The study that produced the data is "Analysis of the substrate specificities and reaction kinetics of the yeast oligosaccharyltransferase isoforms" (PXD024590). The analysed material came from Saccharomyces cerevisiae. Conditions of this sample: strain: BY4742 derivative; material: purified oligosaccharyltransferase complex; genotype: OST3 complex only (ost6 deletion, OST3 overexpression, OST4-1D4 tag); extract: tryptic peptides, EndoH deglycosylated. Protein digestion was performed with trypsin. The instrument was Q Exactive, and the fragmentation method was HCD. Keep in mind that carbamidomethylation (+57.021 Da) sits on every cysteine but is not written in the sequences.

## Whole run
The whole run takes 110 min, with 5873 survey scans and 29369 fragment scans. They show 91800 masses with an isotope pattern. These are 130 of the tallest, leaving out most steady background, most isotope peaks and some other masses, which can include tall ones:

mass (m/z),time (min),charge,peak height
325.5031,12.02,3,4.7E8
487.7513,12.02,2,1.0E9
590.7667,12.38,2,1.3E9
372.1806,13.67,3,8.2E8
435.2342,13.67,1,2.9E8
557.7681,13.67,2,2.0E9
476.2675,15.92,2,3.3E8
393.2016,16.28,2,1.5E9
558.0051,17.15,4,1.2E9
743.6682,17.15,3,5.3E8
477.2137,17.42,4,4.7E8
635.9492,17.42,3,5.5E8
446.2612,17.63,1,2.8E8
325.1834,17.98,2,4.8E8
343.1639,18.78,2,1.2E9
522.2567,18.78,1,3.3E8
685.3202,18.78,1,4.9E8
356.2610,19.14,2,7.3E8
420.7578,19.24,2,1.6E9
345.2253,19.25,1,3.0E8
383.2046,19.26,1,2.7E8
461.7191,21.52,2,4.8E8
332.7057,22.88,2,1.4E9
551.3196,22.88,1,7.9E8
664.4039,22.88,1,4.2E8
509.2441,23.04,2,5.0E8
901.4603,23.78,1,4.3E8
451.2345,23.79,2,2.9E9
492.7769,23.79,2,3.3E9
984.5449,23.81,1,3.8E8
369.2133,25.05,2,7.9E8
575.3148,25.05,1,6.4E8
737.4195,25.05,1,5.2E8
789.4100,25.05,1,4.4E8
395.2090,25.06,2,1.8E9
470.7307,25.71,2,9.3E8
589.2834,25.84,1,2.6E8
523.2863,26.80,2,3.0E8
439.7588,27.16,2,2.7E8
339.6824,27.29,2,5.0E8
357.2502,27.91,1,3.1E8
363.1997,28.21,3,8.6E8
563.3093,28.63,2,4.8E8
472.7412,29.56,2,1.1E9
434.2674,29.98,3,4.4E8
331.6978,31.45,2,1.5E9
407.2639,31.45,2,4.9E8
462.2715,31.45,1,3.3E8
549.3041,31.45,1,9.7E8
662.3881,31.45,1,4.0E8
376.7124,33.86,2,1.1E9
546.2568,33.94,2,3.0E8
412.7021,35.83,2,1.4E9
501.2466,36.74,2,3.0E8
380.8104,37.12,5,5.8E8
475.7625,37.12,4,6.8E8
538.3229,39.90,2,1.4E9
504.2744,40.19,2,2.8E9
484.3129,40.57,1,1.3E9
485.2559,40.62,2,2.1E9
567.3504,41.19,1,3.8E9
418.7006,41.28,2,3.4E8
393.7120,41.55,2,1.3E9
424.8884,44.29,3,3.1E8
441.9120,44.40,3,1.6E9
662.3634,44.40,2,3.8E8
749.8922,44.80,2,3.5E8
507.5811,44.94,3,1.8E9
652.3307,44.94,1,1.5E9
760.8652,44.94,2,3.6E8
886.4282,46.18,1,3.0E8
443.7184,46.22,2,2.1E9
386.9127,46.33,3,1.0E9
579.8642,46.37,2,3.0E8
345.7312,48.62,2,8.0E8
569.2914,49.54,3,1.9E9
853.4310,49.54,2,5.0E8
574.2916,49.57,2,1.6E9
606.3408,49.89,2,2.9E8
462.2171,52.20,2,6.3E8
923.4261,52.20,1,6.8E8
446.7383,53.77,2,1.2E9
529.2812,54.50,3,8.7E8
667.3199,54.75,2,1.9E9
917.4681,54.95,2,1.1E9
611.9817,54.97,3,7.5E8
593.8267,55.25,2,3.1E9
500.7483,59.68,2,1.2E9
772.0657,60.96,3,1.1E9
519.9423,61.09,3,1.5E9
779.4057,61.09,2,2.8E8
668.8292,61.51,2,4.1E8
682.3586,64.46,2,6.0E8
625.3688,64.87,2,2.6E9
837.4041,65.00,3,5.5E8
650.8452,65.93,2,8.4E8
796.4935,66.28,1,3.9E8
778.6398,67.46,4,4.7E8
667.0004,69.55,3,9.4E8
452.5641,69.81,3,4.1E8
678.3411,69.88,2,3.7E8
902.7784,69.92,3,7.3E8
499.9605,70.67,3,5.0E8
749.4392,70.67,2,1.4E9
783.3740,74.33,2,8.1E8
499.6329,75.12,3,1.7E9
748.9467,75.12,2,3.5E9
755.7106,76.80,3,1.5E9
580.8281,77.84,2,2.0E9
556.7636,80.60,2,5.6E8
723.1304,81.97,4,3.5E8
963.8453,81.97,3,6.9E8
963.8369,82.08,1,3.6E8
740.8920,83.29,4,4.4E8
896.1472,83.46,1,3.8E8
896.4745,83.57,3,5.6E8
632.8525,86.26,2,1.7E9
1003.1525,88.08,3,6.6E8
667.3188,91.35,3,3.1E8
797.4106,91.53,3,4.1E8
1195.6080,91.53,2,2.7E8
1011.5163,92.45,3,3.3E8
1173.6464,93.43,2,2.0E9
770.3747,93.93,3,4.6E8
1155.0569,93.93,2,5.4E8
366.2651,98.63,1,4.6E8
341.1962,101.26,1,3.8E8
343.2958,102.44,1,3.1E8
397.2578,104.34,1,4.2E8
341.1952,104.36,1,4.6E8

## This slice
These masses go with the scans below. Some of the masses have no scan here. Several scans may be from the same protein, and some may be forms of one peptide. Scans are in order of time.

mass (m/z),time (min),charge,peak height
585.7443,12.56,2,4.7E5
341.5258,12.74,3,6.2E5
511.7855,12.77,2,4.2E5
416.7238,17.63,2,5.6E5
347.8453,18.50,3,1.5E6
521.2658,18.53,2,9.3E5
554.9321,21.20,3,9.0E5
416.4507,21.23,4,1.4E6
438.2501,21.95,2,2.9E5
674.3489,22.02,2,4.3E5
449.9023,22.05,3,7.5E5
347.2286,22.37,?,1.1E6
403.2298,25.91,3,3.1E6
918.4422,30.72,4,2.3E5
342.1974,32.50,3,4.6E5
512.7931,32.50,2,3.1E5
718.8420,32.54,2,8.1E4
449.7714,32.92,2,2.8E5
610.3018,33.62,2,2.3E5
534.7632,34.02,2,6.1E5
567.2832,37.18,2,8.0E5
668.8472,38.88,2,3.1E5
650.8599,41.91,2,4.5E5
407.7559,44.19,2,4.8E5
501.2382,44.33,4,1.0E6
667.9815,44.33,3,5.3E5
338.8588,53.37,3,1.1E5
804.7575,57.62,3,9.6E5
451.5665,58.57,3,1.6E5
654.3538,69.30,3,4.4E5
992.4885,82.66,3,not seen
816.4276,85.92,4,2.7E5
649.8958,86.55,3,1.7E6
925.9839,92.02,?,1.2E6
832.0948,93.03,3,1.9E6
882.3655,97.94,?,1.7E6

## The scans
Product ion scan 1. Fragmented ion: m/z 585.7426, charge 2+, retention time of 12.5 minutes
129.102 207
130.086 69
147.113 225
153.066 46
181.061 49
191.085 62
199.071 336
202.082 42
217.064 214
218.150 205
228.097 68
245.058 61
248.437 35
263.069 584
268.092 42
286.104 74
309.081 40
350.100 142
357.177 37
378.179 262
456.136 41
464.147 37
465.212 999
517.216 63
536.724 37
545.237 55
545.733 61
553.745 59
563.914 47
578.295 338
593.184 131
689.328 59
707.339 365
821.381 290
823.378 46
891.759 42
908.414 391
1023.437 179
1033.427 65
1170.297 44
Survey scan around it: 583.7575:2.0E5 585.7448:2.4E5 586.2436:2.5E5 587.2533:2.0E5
Marked peaks:
147.113: y1
218.150: y2
378.179: y3
465.212: y4
578.295: y5
707.339: y6
821.381: y7
908.414: y8
1023.437: y9
263.069: b2
350.100: b3
464.147: b4
593.184: b5
129.102: y1-H2O
130.086: y1-NH3
689.328: y6-H2O
199.071: b2-CH4SO
245.058: b2-H2O
286.104: b3-CH4SO
553.745: precursor-CH4SO++
202.082: int(SN)
357.177: int(NEI)
Proposed peptide: M(ox)DSNEISCAK - 0.99

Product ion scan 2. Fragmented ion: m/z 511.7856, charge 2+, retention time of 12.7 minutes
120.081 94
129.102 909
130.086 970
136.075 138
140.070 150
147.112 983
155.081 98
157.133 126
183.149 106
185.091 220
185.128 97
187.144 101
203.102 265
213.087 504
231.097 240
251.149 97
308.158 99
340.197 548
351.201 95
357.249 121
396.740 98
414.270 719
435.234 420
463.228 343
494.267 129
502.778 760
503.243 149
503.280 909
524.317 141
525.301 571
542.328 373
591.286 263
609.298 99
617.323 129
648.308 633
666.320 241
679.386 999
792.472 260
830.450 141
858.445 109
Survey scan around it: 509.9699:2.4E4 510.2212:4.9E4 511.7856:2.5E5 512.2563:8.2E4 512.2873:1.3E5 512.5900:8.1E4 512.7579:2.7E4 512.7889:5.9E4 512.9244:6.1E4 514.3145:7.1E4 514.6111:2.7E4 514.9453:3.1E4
Marked peaks:
147.112: y1
357.249: y3
414.270: y4
542.328: y5
679.386: y6
340.197: y6++
792.472: y7
396.740: y7++
231.097: b2
609.298: b5
666.320: b6
129.102: y1-H2O
130.086: y1-NH3
525.301: y5-NH3
213.087: b2-H2O
463.228: b4-H2O
591.286: b5-H2O
648.308: b6-H2O
858.445: b8-H2O
203.102: a2
502.778: precursor-H2O++
155.081: int(GP)
251.149: int(LH)
503.280: precursor-H2O++ isotope
Proposed peptide: ETLHQGPIK - 0.99

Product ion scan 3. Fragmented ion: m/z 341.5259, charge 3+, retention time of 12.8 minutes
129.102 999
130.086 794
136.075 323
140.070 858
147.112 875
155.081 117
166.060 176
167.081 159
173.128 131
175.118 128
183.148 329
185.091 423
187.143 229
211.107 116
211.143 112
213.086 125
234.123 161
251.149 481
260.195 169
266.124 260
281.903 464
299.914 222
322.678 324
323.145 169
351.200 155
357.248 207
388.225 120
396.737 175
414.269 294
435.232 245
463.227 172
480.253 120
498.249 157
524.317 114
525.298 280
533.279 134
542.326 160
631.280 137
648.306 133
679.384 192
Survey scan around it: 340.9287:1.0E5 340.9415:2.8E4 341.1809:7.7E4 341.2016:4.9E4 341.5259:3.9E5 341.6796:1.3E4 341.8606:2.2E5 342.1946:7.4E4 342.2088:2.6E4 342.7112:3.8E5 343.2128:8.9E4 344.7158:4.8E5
The same neutral mass as scan 2, in a different charge state and at about the same time. Recurring here: scan 2's y1, y3, y4, y5, y6 and y7++.
Marked peaks:
147.112: y1
260.195: y2
357.248: y3
414.269: y4
542.326: y5
679.384: y6
396.737: y7++
129.102: y1-H2O
130.086: y1-NH3
525.298: y5-NH3
388.225: y7-NH3++
213.086: b2-H2O
463.227: b4-H2O
648.306: b6-H2O
323.145: int(HQG)
480.253: int(TLHQ)
Proposed peptide: ETLHQGPIK - 0.99

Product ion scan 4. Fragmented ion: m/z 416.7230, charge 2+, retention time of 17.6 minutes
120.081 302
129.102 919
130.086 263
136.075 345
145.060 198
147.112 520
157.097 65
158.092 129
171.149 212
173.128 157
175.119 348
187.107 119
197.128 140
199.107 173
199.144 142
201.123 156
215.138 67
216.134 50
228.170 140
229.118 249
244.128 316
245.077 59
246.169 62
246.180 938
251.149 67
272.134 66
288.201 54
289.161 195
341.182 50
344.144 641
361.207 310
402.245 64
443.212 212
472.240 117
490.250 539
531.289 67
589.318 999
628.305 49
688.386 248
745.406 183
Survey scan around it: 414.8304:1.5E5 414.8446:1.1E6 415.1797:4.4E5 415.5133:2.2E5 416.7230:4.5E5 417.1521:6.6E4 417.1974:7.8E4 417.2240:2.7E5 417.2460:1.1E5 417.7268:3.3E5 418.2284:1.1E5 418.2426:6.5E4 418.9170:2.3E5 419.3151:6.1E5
Marked peaks:
147.112: y1
246.180: y2
361.207: y3
490.250: y4
589.318: y5
688.386: y6
745.406: y7
145.060: b2
244.128: b3
472.240: b5
129.102: y1-H2O
130.086: y1-NH3
228.170: y2-H2O
216.134: a3
157.097: int(GV)
171.149: int(VV-CO)
199.144: int(VV)
201.123: int(VE-CO)
229.118: int(VE)
245.077: int(ED)
344.144: int(VED)
443.212: int(VVED)
Proposed peptide: SGVVEDVK - 0.99

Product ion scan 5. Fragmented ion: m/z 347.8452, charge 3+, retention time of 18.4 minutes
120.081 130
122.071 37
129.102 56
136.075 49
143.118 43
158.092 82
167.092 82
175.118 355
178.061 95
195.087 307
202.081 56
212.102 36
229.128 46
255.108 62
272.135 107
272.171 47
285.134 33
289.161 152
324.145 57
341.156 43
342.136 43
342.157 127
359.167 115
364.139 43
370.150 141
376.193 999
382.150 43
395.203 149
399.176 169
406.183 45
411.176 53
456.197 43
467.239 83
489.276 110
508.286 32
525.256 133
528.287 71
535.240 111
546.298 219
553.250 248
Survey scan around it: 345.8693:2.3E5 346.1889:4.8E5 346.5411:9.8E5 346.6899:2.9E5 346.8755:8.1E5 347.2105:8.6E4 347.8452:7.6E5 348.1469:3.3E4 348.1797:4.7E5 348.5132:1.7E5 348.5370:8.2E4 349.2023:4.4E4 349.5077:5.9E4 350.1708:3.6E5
Marked peaks:
175.118: y1
289.161: y2
376.193: y3
489.276: y4
546.298: y5
195.087: b2
342.157: b3
399.176: b4
553.250: b6
158.092: y1-NH3
272.135: y2-NH3
359.167: y3-NH3
528.287: y5-H2O
324.145: b3-H2O
535.240: b6-H2O
167.092: a2
525.256: a6
202.081: int(SN)
212.102: int(GPG)
285.134: int(HF)
120.081: immonium F
Proposed peptide: GHFGPGLSNR - 0.99

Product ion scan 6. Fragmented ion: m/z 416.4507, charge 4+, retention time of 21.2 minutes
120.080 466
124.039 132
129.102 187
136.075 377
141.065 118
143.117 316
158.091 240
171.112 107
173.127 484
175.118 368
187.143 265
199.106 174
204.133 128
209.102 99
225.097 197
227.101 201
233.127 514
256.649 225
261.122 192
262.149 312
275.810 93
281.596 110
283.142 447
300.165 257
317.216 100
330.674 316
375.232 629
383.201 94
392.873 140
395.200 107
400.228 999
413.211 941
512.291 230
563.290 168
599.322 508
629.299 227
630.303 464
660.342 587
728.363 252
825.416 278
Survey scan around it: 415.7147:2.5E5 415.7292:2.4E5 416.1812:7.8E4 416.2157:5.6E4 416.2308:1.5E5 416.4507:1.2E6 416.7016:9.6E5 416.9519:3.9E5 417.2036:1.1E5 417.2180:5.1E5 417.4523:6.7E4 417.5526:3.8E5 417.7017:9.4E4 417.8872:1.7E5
Marked peaks:
175.118: y1
262.149: y2
375.232: y3
512.291: y4
256.649: y4++
599.322: y5
300.165: y5++
728.363: y6
825.416: y7
413.211: y7++
275.810: y7+++
392.873: y10+++
158.091: a2
Proposed peptide: NADDAHTIPESHLSR - 0.99

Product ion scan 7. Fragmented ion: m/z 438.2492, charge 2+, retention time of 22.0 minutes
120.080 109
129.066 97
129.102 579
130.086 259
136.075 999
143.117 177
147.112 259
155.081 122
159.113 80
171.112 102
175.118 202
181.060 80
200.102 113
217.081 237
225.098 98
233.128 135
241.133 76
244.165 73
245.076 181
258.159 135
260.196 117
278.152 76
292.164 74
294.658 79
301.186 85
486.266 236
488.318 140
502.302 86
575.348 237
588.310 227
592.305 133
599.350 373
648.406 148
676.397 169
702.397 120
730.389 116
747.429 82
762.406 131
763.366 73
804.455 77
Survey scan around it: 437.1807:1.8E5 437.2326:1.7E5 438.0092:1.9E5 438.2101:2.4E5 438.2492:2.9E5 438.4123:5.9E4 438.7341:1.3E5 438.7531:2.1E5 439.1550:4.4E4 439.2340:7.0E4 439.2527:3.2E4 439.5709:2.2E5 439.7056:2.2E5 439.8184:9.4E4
Marked peaks:
175.118: y1
488.318: y4
575.348: y5
676.397: y6
747.429: y7
804.455: y8
129.066: b2
200.102: b3
Proposed peptide: AGATSSIIR - 0.99

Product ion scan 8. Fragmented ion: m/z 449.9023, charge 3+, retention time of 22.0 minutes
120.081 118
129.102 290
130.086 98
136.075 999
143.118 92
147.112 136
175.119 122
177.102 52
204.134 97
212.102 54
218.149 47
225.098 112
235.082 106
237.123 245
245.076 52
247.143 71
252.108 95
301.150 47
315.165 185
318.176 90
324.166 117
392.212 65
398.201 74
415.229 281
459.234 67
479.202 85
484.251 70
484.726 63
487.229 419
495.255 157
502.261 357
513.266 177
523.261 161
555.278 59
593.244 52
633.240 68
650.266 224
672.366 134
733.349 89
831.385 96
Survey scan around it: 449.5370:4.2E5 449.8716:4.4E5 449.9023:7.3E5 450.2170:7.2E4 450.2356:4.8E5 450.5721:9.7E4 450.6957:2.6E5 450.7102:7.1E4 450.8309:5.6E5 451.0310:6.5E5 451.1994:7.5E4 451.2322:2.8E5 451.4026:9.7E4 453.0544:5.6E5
Marked peaks:
147.112: y1
204.134: y2
318.176: y3
415.229: y4
502.261: y5
672.366: y7
315.165: b3
513.266: b5
733.349: b7
129.102: y1-H2O
130.086: y1-NH3
301.150: y3-NH3
398.201: y4-NH3
484.251: y5-H2O
495.255: b5-H2O
212.102: int(PN)
136.075: immonium Y
Proposed peptide: KADPTYGISPNGK - 0.99
Probable co-eluting peptide: HSVYPLGNGSCR (3+, m/z 449.55): y1 175.119, b2 225.098, b3 324.166, y4 479.202, b4 487.229, y5 593.244, y6 650.266

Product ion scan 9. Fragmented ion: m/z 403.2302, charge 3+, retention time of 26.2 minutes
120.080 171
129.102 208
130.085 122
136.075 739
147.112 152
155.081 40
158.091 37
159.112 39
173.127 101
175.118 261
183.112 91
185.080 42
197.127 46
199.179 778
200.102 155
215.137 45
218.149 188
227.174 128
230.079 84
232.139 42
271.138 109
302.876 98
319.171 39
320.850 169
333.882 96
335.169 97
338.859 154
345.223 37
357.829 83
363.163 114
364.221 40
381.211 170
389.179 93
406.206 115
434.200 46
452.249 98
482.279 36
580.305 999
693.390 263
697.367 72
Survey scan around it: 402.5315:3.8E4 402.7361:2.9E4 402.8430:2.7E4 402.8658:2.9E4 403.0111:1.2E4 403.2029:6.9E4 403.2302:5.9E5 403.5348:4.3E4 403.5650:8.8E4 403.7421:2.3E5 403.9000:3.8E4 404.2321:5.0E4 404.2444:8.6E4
Marked peaks: no ion series assigned
Proposed peptide: unidentified

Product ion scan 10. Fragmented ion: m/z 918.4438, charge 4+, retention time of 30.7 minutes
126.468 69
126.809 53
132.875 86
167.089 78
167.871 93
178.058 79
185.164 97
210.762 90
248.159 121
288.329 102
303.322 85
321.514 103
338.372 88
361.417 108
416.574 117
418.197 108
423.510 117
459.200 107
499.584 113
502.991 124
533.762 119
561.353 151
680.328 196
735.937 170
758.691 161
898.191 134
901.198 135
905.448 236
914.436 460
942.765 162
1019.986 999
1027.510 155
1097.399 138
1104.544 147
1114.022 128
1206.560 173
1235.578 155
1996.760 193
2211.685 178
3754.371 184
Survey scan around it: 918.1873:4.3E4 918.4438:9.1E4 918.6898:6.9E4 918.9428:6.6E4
Marked peaks:
248.159: y2
905.448: y8
914.436: y17++
1019.986: y19++
680.328: y19+++
1114.022: y21++
185.164: a2
Proposed peptide: VLENSTTTPSTAGPSSTPNPSSNTTPTHPTSEKDTK as its M+1 isotope - 0.60

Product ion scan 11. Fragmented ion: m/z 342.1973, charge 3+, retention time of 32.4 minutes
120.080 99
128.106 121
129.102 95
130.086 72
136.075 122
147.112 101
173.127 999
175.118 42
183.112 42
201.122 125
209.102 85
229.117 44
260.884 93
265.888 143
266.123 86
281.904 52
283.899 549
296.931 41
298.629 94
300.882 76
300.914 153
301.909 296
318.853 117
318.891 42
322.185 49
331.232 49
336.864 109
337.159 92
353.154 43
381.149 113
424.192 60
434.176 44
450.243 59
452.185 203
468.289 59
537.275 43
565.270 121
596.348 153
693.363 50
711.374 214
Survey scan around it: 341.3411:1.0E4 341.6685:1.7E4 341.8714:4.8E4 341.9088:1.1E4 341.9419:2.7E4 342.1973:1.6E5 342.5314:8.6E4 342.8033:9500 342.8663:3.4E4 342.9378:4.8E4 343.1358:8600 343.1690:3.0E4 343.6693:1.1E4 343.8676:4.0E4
Marked peaks:
147.112: y1
331.232: y3
468.289: y4
596.348: y6
711.374: y7
201.122: b2
129.102: y1-H2O
130.086: y1-NH3
693.363: y7-H2O
183.112: b2-H2O
173.127: a2
266.123: int(GAH)
322.185: int(HAL)
337.159: int(GAHA)
381.149: int(DGAH)
Proposed peptide: SIIDGAHALK - 0.99

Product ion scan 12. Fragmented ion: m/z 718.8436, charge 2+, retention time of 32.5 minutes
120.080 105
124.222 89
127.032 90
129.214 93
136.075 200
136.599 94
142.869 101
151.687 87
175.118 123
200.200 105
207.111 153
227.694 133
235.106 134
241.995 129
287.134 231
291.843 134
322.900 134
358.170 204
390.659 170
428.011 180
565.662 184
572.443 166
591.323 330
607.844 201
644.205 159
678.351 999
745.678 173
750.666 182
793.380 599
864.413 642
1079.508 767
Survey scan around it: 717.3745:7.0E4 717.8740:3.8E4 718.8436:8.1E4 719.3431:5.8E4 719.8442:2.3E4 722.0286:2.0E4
Marked peaks:
175.118: y1
591.323: y5
678.351: y6
793.380: y7
864.413: y8
1079.508: y10
287.134: b3
358.170: b4
120.080: immonium F
Proposed peptide: ATNANTADSPFTAR - 0.99

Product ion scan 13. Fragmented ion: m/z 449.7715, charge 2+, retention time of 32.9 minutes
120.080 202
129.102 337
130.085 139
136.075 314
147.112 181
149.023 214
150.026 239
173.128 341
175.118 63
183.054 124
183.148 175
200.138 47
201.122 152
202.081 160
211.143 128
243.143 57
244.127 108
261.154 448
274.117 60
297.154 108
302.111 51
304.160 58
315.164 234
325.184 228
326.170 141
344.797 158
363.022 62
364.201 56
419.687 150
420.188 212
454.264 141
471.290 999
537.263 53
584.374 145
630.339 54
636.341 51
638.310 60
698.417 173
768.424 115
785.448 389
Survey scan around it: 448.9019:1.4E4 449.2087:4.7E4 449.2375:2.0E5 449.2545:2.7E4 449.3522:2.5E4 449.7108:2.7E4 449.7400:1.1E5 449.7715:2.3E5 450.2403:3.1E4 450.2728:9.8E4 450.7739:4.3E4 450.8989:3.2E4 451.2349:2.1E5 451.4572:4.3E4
Marked peaks:
147.112: y1
261.154: y2
471.290: y4
584.374: y5
698.417: y6
785.448: y7
201.122: b2
315.164: b3
129.102: y1-H2O
130.085: y1-NH3
243.143: y2-H2O
244.127: y2-NH3
454.264: y4-NH3
768.424: y7-NH3
297.154: b3-H2O
173.128: a2
183.148: int(LP-CO)
202.081: int(SN)
211.143: int(LP)
325.184: int(NLP)
Proposed peptide: ISNLPLNK - 0.99

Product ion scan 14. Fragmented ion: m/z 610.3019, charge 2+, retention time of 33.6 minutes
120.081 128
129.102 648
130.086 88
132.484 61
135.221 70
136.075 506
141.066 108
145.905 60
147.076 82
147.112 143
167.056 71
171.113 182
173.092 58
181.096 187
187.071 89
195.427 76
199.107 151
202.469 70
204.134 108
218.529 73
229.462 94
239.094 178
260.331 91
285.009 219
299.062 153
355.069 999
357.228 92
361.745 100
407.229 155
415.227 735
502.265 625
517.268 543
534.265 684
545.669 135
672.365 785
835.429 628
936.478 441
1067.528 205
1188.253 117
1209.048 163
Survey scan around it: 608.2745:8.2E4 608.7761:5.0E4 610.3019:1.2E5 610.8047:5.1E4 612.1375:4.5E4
Against scan 8, the neutral mass is about 128.10 Da lighter. Shared peaks include scan 8's y1, y2, y4, y5 and y7. Moved by the same mass: that scan's b3 to 187.071 (b2 here).
Marked peaks:
147.112: y1
204.134: y2
415.227: y4
502.265: y5
672.365: y7
835.429: y8
936.478: y9
517.268: y10++
187.071: b2
129.102: y1-H2O
130.086: y1-NH3
171.113: int(GI)
181.096: int(PT-H2O)
199.107: int(PT)
136.075: immonium Y
Proposed peptide: ADPTYGISPNGK - 0.99

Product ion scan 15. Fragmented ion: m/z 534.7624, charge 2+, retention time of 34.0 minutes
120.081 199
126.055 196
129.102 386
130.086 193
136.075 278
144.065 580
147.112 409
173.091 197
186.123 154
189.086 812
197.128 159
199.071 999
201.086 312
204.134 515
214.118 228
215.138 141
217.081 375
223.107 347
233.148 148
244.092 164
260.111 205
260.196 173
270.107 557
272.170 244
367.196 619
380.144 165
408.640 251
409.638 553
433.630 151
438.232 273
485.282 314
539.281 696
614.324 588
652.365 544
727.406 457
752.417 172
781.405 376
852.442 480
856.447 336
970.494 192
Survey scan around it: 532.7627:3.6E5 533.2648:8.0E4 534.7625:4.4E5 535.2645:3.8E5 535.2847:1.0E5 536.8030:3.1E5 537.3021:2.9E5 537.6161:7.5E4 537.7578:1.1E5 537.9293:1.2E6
Marked peaks:
147.112: y1
204.134: y2
367.196: y3
438.232: y4
539.281: y5
652.365: y6
781.405: y7
852.442: y8
217.081: b2
129.102: y1-H2O
130.086: y1-NH3
186.123: y2-H2O
199.071: b2-H2O
270.107: b3-H2O
189.086: a2
173.091: int(TA)
197.128: int(IT-H2O)
201.086: int(AE)
215.138: int(IT)
136.075: immonium Y
Proposed peptide: DTAEITAYGK - 0.99

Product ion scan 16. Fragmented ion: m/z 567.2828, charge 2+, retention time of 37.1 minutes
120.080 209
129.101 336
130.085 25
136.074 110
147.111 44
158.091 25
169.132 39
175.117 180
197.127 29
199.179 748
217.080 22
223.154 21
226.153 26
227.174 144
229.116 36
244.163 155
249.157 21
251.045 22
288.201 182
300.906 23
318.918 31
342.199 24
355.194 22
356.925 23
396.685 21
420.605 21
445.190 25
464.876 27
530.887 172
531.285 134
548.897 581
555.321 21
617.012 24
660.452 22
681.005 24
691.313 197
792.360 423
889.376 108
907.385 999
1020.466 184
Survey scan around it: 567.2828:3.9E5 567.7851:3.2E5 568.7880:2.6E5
Marked peaks:
175.117: y1
288.201: y2
531.285: y4
691.313: y5
792.360: y6
396.685: y6++
907.385: y7
1020.466: y8
227.174: b2
342.199: b3
158.091: y1-NH3
889.376: y7-H2O
445.190: y7-H2O++
199.179: a2
217.080: int(DT)
229.116: int(LD)
Proposed peptide: LLDTCNEIR - 0.99

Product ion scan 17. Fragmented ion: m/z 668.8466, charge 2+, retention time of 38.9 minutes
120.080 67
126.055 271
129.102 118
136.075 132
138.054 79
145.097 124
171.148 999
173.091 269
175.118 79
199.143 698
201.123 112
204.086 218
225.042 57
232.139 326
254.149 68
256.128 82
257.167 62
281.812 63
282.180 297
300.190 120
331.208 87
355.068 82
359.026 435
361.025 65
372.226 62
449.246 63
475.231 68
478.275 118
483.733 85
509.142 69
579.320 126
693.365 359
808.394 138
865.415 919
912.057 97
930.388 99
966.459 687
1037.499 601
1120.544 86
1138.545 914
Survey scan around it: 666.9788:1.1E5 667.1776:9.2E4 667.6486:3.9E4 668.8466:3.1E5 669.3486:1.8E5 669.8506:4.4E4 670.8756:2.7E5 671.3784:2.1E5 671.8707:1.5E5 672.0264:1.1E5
Marked peaks:
175.118: y1
232.139: y2
331.208: y3
478.275: y4
579.320: y5
693.365: y6
808.394: y7
865.415: y8
966.459: y9
483.733: y9++
1037.499: y10
1138.545: y11
199.143: b2
300.190: b3
1120.544: y11-H2O
282.180: b3-H2O
171.148: a2
145.097: int(TA-CO)
173.091: int(TA)
201.123: int(VT)
120.080: immonium F
Proposed peptide: VVTATGDNTFVGR - 0.99

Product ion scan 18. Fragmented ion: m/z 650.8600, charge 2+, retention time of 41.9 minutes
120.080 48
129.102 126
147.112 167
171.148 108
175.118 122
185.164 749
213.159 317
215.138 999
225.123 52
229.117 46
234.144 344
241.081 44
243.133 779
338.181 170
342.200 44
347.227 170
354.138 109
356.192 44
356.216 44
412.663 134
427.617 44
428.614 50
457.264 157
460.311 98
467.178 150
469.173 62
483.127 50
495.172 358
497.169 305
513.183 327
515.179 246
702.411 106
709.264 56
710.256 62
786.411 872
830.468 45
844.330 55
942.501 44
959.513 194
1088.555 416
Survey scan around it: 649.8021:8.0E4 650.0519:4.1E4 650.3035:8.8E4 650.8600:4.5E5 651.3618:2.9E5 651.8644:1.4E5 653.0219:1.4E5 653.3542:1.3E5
Marked peaks:
147.112: y1
234.144: y2
347.227: y3
460.311: y4
702.411: y6
830.468: y7
959.513: y8
1088.555: y9
213.159: b2
342.200: b3
129.102: y1-H2O
185.164: a2
356.192: int(NQL)
Proposed peptide: VLEEQNQLLSK - 0.99

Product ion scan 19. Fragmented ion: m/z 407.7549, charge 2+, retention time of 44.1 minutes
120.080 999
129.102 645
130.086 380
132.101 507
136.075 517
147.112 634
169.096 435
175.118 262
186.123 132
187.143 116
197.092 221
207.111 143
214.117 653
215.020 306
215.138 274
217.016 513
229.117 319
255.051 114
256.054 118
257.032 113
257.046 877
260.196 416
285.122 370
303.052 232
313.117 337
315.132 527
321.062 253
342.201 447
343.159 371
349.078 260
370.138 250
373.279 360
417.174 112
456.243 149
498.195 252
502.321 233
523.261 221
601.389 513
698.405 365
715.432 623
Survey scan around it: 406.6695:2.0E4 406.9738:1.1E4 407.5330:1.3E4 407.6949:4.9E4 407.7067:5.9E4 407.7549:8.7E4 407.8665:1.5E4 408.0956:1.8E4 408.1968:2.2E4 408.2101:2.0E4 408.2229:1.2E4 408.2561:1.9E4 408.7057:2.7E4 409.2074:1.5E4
Marked peaks:
147.112: y1
260.196: y2
373.279: y3
502.321: y4
601.389: y5
715.432: y6
214.117: b2
129.102: y1-H2O
130.086: y1-NH3
698.405: y6-NH3
197.092: b2-NH3
186.123: a2
342.201: int(VEL)
343.159: int(NVE)
456.243: int(NVEL)
Proposed peptide: VNVELLK - 0.99

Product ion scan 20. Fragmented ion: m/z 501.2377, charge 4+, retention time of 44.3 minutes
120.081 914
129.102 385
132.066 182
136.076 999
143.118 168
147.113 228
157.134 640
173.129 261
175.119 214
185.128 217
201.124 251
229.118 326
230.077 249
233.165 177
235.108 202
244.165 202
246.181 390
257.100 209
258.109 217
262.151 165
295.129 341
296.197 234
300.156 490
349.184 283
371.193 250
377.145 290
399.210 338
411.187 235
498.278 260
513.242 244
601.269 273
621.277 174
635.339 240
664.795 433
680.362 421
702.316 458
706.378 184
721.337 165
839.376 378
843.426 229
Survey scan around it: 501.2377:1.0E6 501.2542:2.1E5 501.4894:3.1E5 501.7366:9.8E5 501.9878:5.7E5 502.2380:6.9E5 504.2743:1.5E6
Marked peaks:
175.119: y1
262.151: y2
349.184: y3
601.269: y5
702.316: y6
839.376: y7
513.242: y9++
621.277: y11++
664.795: y12++
721.337: y13++
185.128: b2
411.187: y7-H2O++
157.134: a2
377.145: int(NDF)
120.081: immonium F
Proposed peptide: ALNDFLSSESVHTHDSSR - 0.99

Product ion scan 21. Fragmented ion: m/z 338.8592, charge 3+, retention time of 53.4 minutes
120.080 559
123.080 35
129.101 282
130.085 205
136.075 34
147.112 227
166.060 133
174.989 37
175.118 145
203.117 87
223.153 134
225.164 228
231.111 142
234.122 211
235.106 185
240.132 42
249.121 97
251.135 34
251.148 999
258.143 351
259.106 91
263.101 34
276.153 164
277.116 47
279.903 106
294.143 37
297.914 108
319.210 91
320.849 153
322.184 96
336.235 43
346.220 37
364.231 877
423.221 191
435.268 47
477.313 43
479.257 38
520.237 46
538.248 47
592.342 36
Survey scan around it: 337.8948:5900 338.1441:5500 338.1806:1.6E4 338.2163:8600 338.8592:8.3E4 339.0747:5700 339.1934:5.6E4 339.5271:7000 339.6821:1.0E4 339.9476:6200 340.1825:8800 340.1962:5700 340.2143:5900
Marked peaks:
147.112: y1
276.153: y2
423.221: y3
538.248: y4
251.148: b2
364.231: b3
477.313: b4
592.342: b5
129.101: y1-H2O
130.085: y1-NH3
258.143: y2-H2O
520.237: y4-H2O
346.220: b3-H2O
223.153: a2
336.235: a3
235.106: int(DF-CO)
249.121: int(FE-CO)
259.106: int(FE-H2O)
263.101: int(DF)
277.116: int(FE)
479.257: int(HLLD)
120.080: immonium F
Proposed peptide: IHLLDFEK - 0.99

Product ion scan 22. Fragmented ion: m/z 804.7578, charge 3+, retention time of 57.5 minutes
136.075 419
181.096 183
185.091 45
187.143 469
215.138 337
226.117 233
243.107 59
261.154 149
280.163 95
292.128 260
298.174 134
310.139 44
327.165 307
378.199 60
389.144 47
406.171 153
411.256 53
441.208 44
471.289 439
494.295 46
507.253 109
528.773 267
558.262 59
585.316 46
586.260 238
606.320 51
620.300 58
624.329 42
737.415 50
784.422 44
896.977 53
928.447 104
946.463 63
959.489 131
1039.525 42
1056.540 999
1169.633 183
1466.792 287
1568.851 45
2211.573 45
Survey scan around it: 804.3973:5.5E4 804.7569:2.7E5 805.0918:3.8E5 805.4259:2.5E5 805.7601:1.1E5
Marked peaks:
261.154: y2
471.289: y4
959.489: y8
1056.540: y9
528.773: y9++
1169.633: y10
585.316: y10++
1466.792: y13
784.422: y14++
896.977: y16++
215.138: b2
378.199: b3
620.300: b5
946.463: b8
928.447: b8-H2O
187.143: a2
185.091: int(PS)
226.117: int(PQ)
243.107: int(QN)
280.163: int(PTV-H2O)
292.128: int(YQ)
298.174: int(PTV)
327.165: int(PQT)
406.171: int(YQN)
411.256: int(PTVL)
441.208: int(NPQT)
586.260: int(PSTYH)
624.329: int(PQTPTV)
136.075: immonium Y
Proposed peptide: TLYQNPQTPTVLPSTYHPINK - 0.99

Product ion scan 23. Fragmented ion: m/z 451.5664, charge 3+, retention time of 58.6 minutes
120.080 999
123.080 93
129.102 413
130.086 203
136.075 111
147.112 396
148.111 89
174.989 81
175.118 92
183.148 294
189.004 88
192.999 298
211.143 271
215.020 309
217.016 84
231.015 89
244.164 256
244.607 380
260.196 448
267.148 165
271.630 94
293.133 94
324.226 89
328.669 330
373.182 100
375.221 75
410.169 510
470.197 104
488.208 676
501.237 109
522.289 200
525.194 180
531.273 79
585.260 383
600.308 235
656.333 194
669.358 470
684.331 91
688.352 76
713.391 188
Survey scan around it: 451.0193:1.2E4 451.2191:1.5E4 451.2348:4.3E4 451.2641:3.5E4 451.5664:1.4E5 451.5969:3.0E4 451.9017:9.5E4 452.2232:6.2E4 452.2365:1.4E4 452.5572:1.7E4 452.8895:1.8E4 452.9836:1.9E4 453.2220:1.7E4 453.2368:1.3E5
Marked peaks:
147.112: y1
260.196: y2
375.221: y3
522.289: y4
669.358: y5
373.182: b3
488.208: b4
244.607: b4++
585.260: b5
293.133: b5++
684.331: b6
129.102: y1-H2O
130.086: y1-NH3
470.197: b4-H2O
656.333: a6
410.169: int(FFD)
120.080: immonium F
Proposed peptide: SERDPVFFDLK - 0.99

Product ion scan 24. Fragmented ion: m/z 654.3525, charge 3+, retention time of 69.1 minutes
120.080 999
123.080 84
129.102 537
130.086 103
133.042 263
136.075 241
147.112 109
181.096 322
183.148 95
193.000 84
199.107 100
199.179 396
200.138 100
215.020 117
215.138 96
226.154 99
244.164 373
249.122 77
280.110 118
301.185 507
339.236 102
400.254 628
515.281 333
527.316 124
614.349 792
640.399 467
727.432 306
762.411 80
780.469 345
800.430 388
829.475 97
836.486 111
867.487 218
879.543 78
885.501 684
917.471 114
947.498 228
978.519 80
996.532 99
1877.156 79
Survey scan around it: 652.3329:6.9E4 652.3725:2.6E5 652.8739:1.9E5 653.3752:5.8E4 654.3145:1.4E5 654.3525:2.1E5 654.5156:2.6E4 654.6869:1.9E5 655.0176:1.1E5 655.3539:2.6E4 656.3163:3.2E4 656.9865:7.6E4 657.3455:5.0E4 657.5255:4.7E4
Marked peaks:
147.112: y1
244.164: y2
301.185: y3
400.254: y4
515.281: y5
614.349: y6
727.432: y7
885.501: y9
226.154: b2
339.236: b3
527.316: b5
640.399: b6
800.430: b7
947.498: b8
129.102: y1-H2O
130.086: y1-NH3
867.487: y9-H2O
996.532: y10-H2O
215.138: int(TI)
120.080: immonium F
133.042: immonium C(cam)
Proposed peptide: KPLSTICFEGTIVDVGPK - 0.99

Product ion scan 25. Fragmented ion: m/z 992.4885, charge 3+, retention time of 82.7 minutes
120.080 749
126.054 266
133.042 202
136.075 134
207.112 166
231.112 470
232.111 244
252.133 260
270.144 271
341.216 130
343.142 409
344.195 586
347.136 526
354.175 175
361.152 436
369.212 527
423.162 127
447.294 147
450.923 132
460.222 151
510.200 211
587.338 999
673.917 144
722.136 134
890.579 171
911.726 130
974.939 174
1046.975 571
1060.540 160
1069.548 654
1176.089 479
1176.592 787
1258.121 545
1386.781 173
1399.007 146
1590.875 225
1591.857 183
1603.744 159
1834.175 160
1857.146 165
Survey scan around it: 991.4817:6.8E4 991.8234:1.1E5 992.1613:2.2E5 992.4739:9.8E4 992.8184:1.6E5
Marked peaks:
587.338: y5
1386.781: y12
1590.875: y14
1176.592: y21++
1258.121: y22++
361.152: b3
460.222: b4
343.142: b3-H2O
347.136: int(SCV)
510.200: int(SCVY)
120.080: immonium F
133.042: immonium C(cam)
136.075: immonium Y
Proposed peptide: ISCVYPGN(deam)FESEGFTVEQLTKPEITK as its M+1 isotope - 0.55 / ISCVYPGNFESEGFTVEQLTKPEITK as its M+2 isotope - 0.05

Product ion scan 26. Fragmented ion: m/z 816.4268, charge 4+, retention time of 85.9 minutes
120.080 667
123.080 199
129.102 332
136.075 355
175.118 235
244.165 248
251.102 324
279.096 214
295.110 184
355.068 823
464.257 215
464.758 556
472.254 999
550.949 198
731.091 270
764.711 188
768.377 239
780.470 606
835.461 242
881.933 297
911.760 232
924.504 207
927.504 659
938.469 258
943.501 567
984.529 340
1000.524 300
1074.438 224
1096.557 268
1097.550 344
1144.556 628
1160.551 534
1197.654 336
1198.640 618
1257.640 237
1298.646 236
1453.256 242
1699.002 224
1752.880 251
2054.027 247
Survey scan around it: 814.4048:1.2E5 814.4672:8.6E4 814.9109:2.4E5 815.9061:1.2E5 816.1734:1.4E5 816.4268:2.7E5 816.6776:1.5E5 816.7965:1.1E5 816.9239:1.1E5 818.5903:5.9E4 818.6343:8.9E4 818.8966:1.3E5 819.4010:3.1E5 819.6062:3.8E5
Marked peaks:
175.118: y1
943.501: y9
472.254: y9++
1000.524: y10
1160.551: y11
835.461: b7
768.377: b14++
881.933: b16++
1096.557: y11-CH4SO
Proposed peptide: DVIKEHLPAATMDNVQILICGPPAM(ox)VASVR as its M+1 isotope - 0.90

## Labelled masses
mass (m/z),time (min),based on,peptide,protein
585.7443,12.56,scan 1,M(ox)DSNEISCAK,AIM6
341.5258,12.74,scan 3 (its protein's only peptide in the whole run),ETLHQGPIK,PET117 (rests on one peptide)
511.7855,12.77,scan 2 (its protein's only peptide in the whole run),ETLHQGPIK,PET117 (rests on one peptide)
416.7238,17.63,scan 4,SGVVEDVK,MRN1
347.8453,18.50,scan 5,GHFGPGLSNR,DFM1
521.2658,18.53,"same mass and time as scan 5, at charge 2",GHFGPGLSNR,DFM1
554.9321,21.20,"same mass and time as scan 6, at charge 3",NADDAHTIPESHLSR,FPS1
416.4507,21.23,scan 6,NADDAHTIPESHLSR,FPS1
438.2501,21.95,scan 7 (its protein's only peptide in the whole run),AGATSSIIR,QDR2 (rests on one peptide)
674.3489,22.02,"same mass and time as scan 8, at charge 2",KADPTYGISPNGK,DFM1
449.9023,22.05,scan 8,KADPTYGISPNGK,DFM1
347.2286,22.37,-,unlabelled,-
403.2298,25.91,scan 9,unlabelled,-
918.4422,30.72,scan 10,VLENSTTTPSTAGPSSTPNPSSNTTPTHPTSEKDTK as its M+1 isotope (uncertain),"NPR2, if the peptide is right"
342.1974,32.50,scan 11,SIIDGAHALK,AIM6
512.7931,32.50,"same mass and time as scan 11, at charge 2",SIIDGAHALK,AIM6
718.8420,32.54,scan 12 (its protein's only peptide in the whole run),ATNANTADSPFTAR,ASI2 (rests on one peptide)
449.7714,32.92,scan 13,ISNLPLNK,NPR2
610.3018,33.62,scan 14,ADPTYGISPNGK,DFM1
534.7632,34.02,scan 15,DTAEITAYGK,ZPS1
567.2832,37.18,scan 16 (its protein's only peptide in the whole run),LLDTCNEIR,TSC10 (rests on one peptide)
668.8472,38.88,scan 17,VVTATGDNTFVGR,PMA1 (or a close relative)
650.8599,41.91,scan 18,VLEEQNQLLSK,NPR2
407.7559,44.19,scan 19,VNVELLK,EBS1
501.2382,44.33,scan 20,ALNDFLSSESVHTHDSSR,FPS1
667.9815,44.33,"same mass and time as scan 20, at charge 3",ALNDFLSSESVHTHDSSR,FPS1
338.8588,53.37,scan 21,IHLLDFEK,OSW7
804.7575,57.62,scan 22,TLYQNPQTPTVLPSTYHPINK,FPS1
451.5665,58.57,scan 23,SERDPVFFDLK,NPR2
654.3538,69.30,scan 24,KPLSTICFEGTIVDVGPK,ZPS1
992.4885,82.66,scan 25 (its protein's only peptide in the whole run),ISCVYPGN(deam)FESEGFTVEQLTKPEITK as its M+1 isotope (uncertain),"TSC10, if the peptide is right (rests on one peptide)"
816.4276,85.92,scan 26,DVIKEHLPAATMDNVQILICGPPAM(ox)VASVR as its M+1 isotope,CBR1
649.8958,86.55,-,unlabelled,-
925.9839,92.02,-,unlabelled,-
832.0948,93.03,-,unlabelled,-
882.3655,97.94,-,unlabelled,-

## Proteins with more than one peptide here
- Scans 1 and 11: 2 peptides of Altered inheritance of mitochondria protein 6 (AIM6, Q07716). These scans cover residues 327-346 of its 390 residues.
- Scans 5, 8 and 14: 3 peptides of DER1-like family member protein 1 (DFM1, Q12743). These scans cover residues 105-114 and 231-243 of its 341 residues.
- Scans 6, 20 and 22: 3 peptides of Glycerol uptake/efflux facilitator protein (FPS1, P23900). These scans cover residues 7-24, 162-176 and 224-244 of its 669 residues.
- Scans 13, 18 and 23: 3 peptides of Nitrogen permease regulator 2 (NPR2, P39923). These scans cover residues 117-138 and 346-353 of its 615 residues. Scan 10 may belong here too.
- Scans 15 and 24: 2 peptides of Protein ZPS1 (ZPS1, Q12512). These scans cover residues 70-79 and 160-177 of its 249 residues.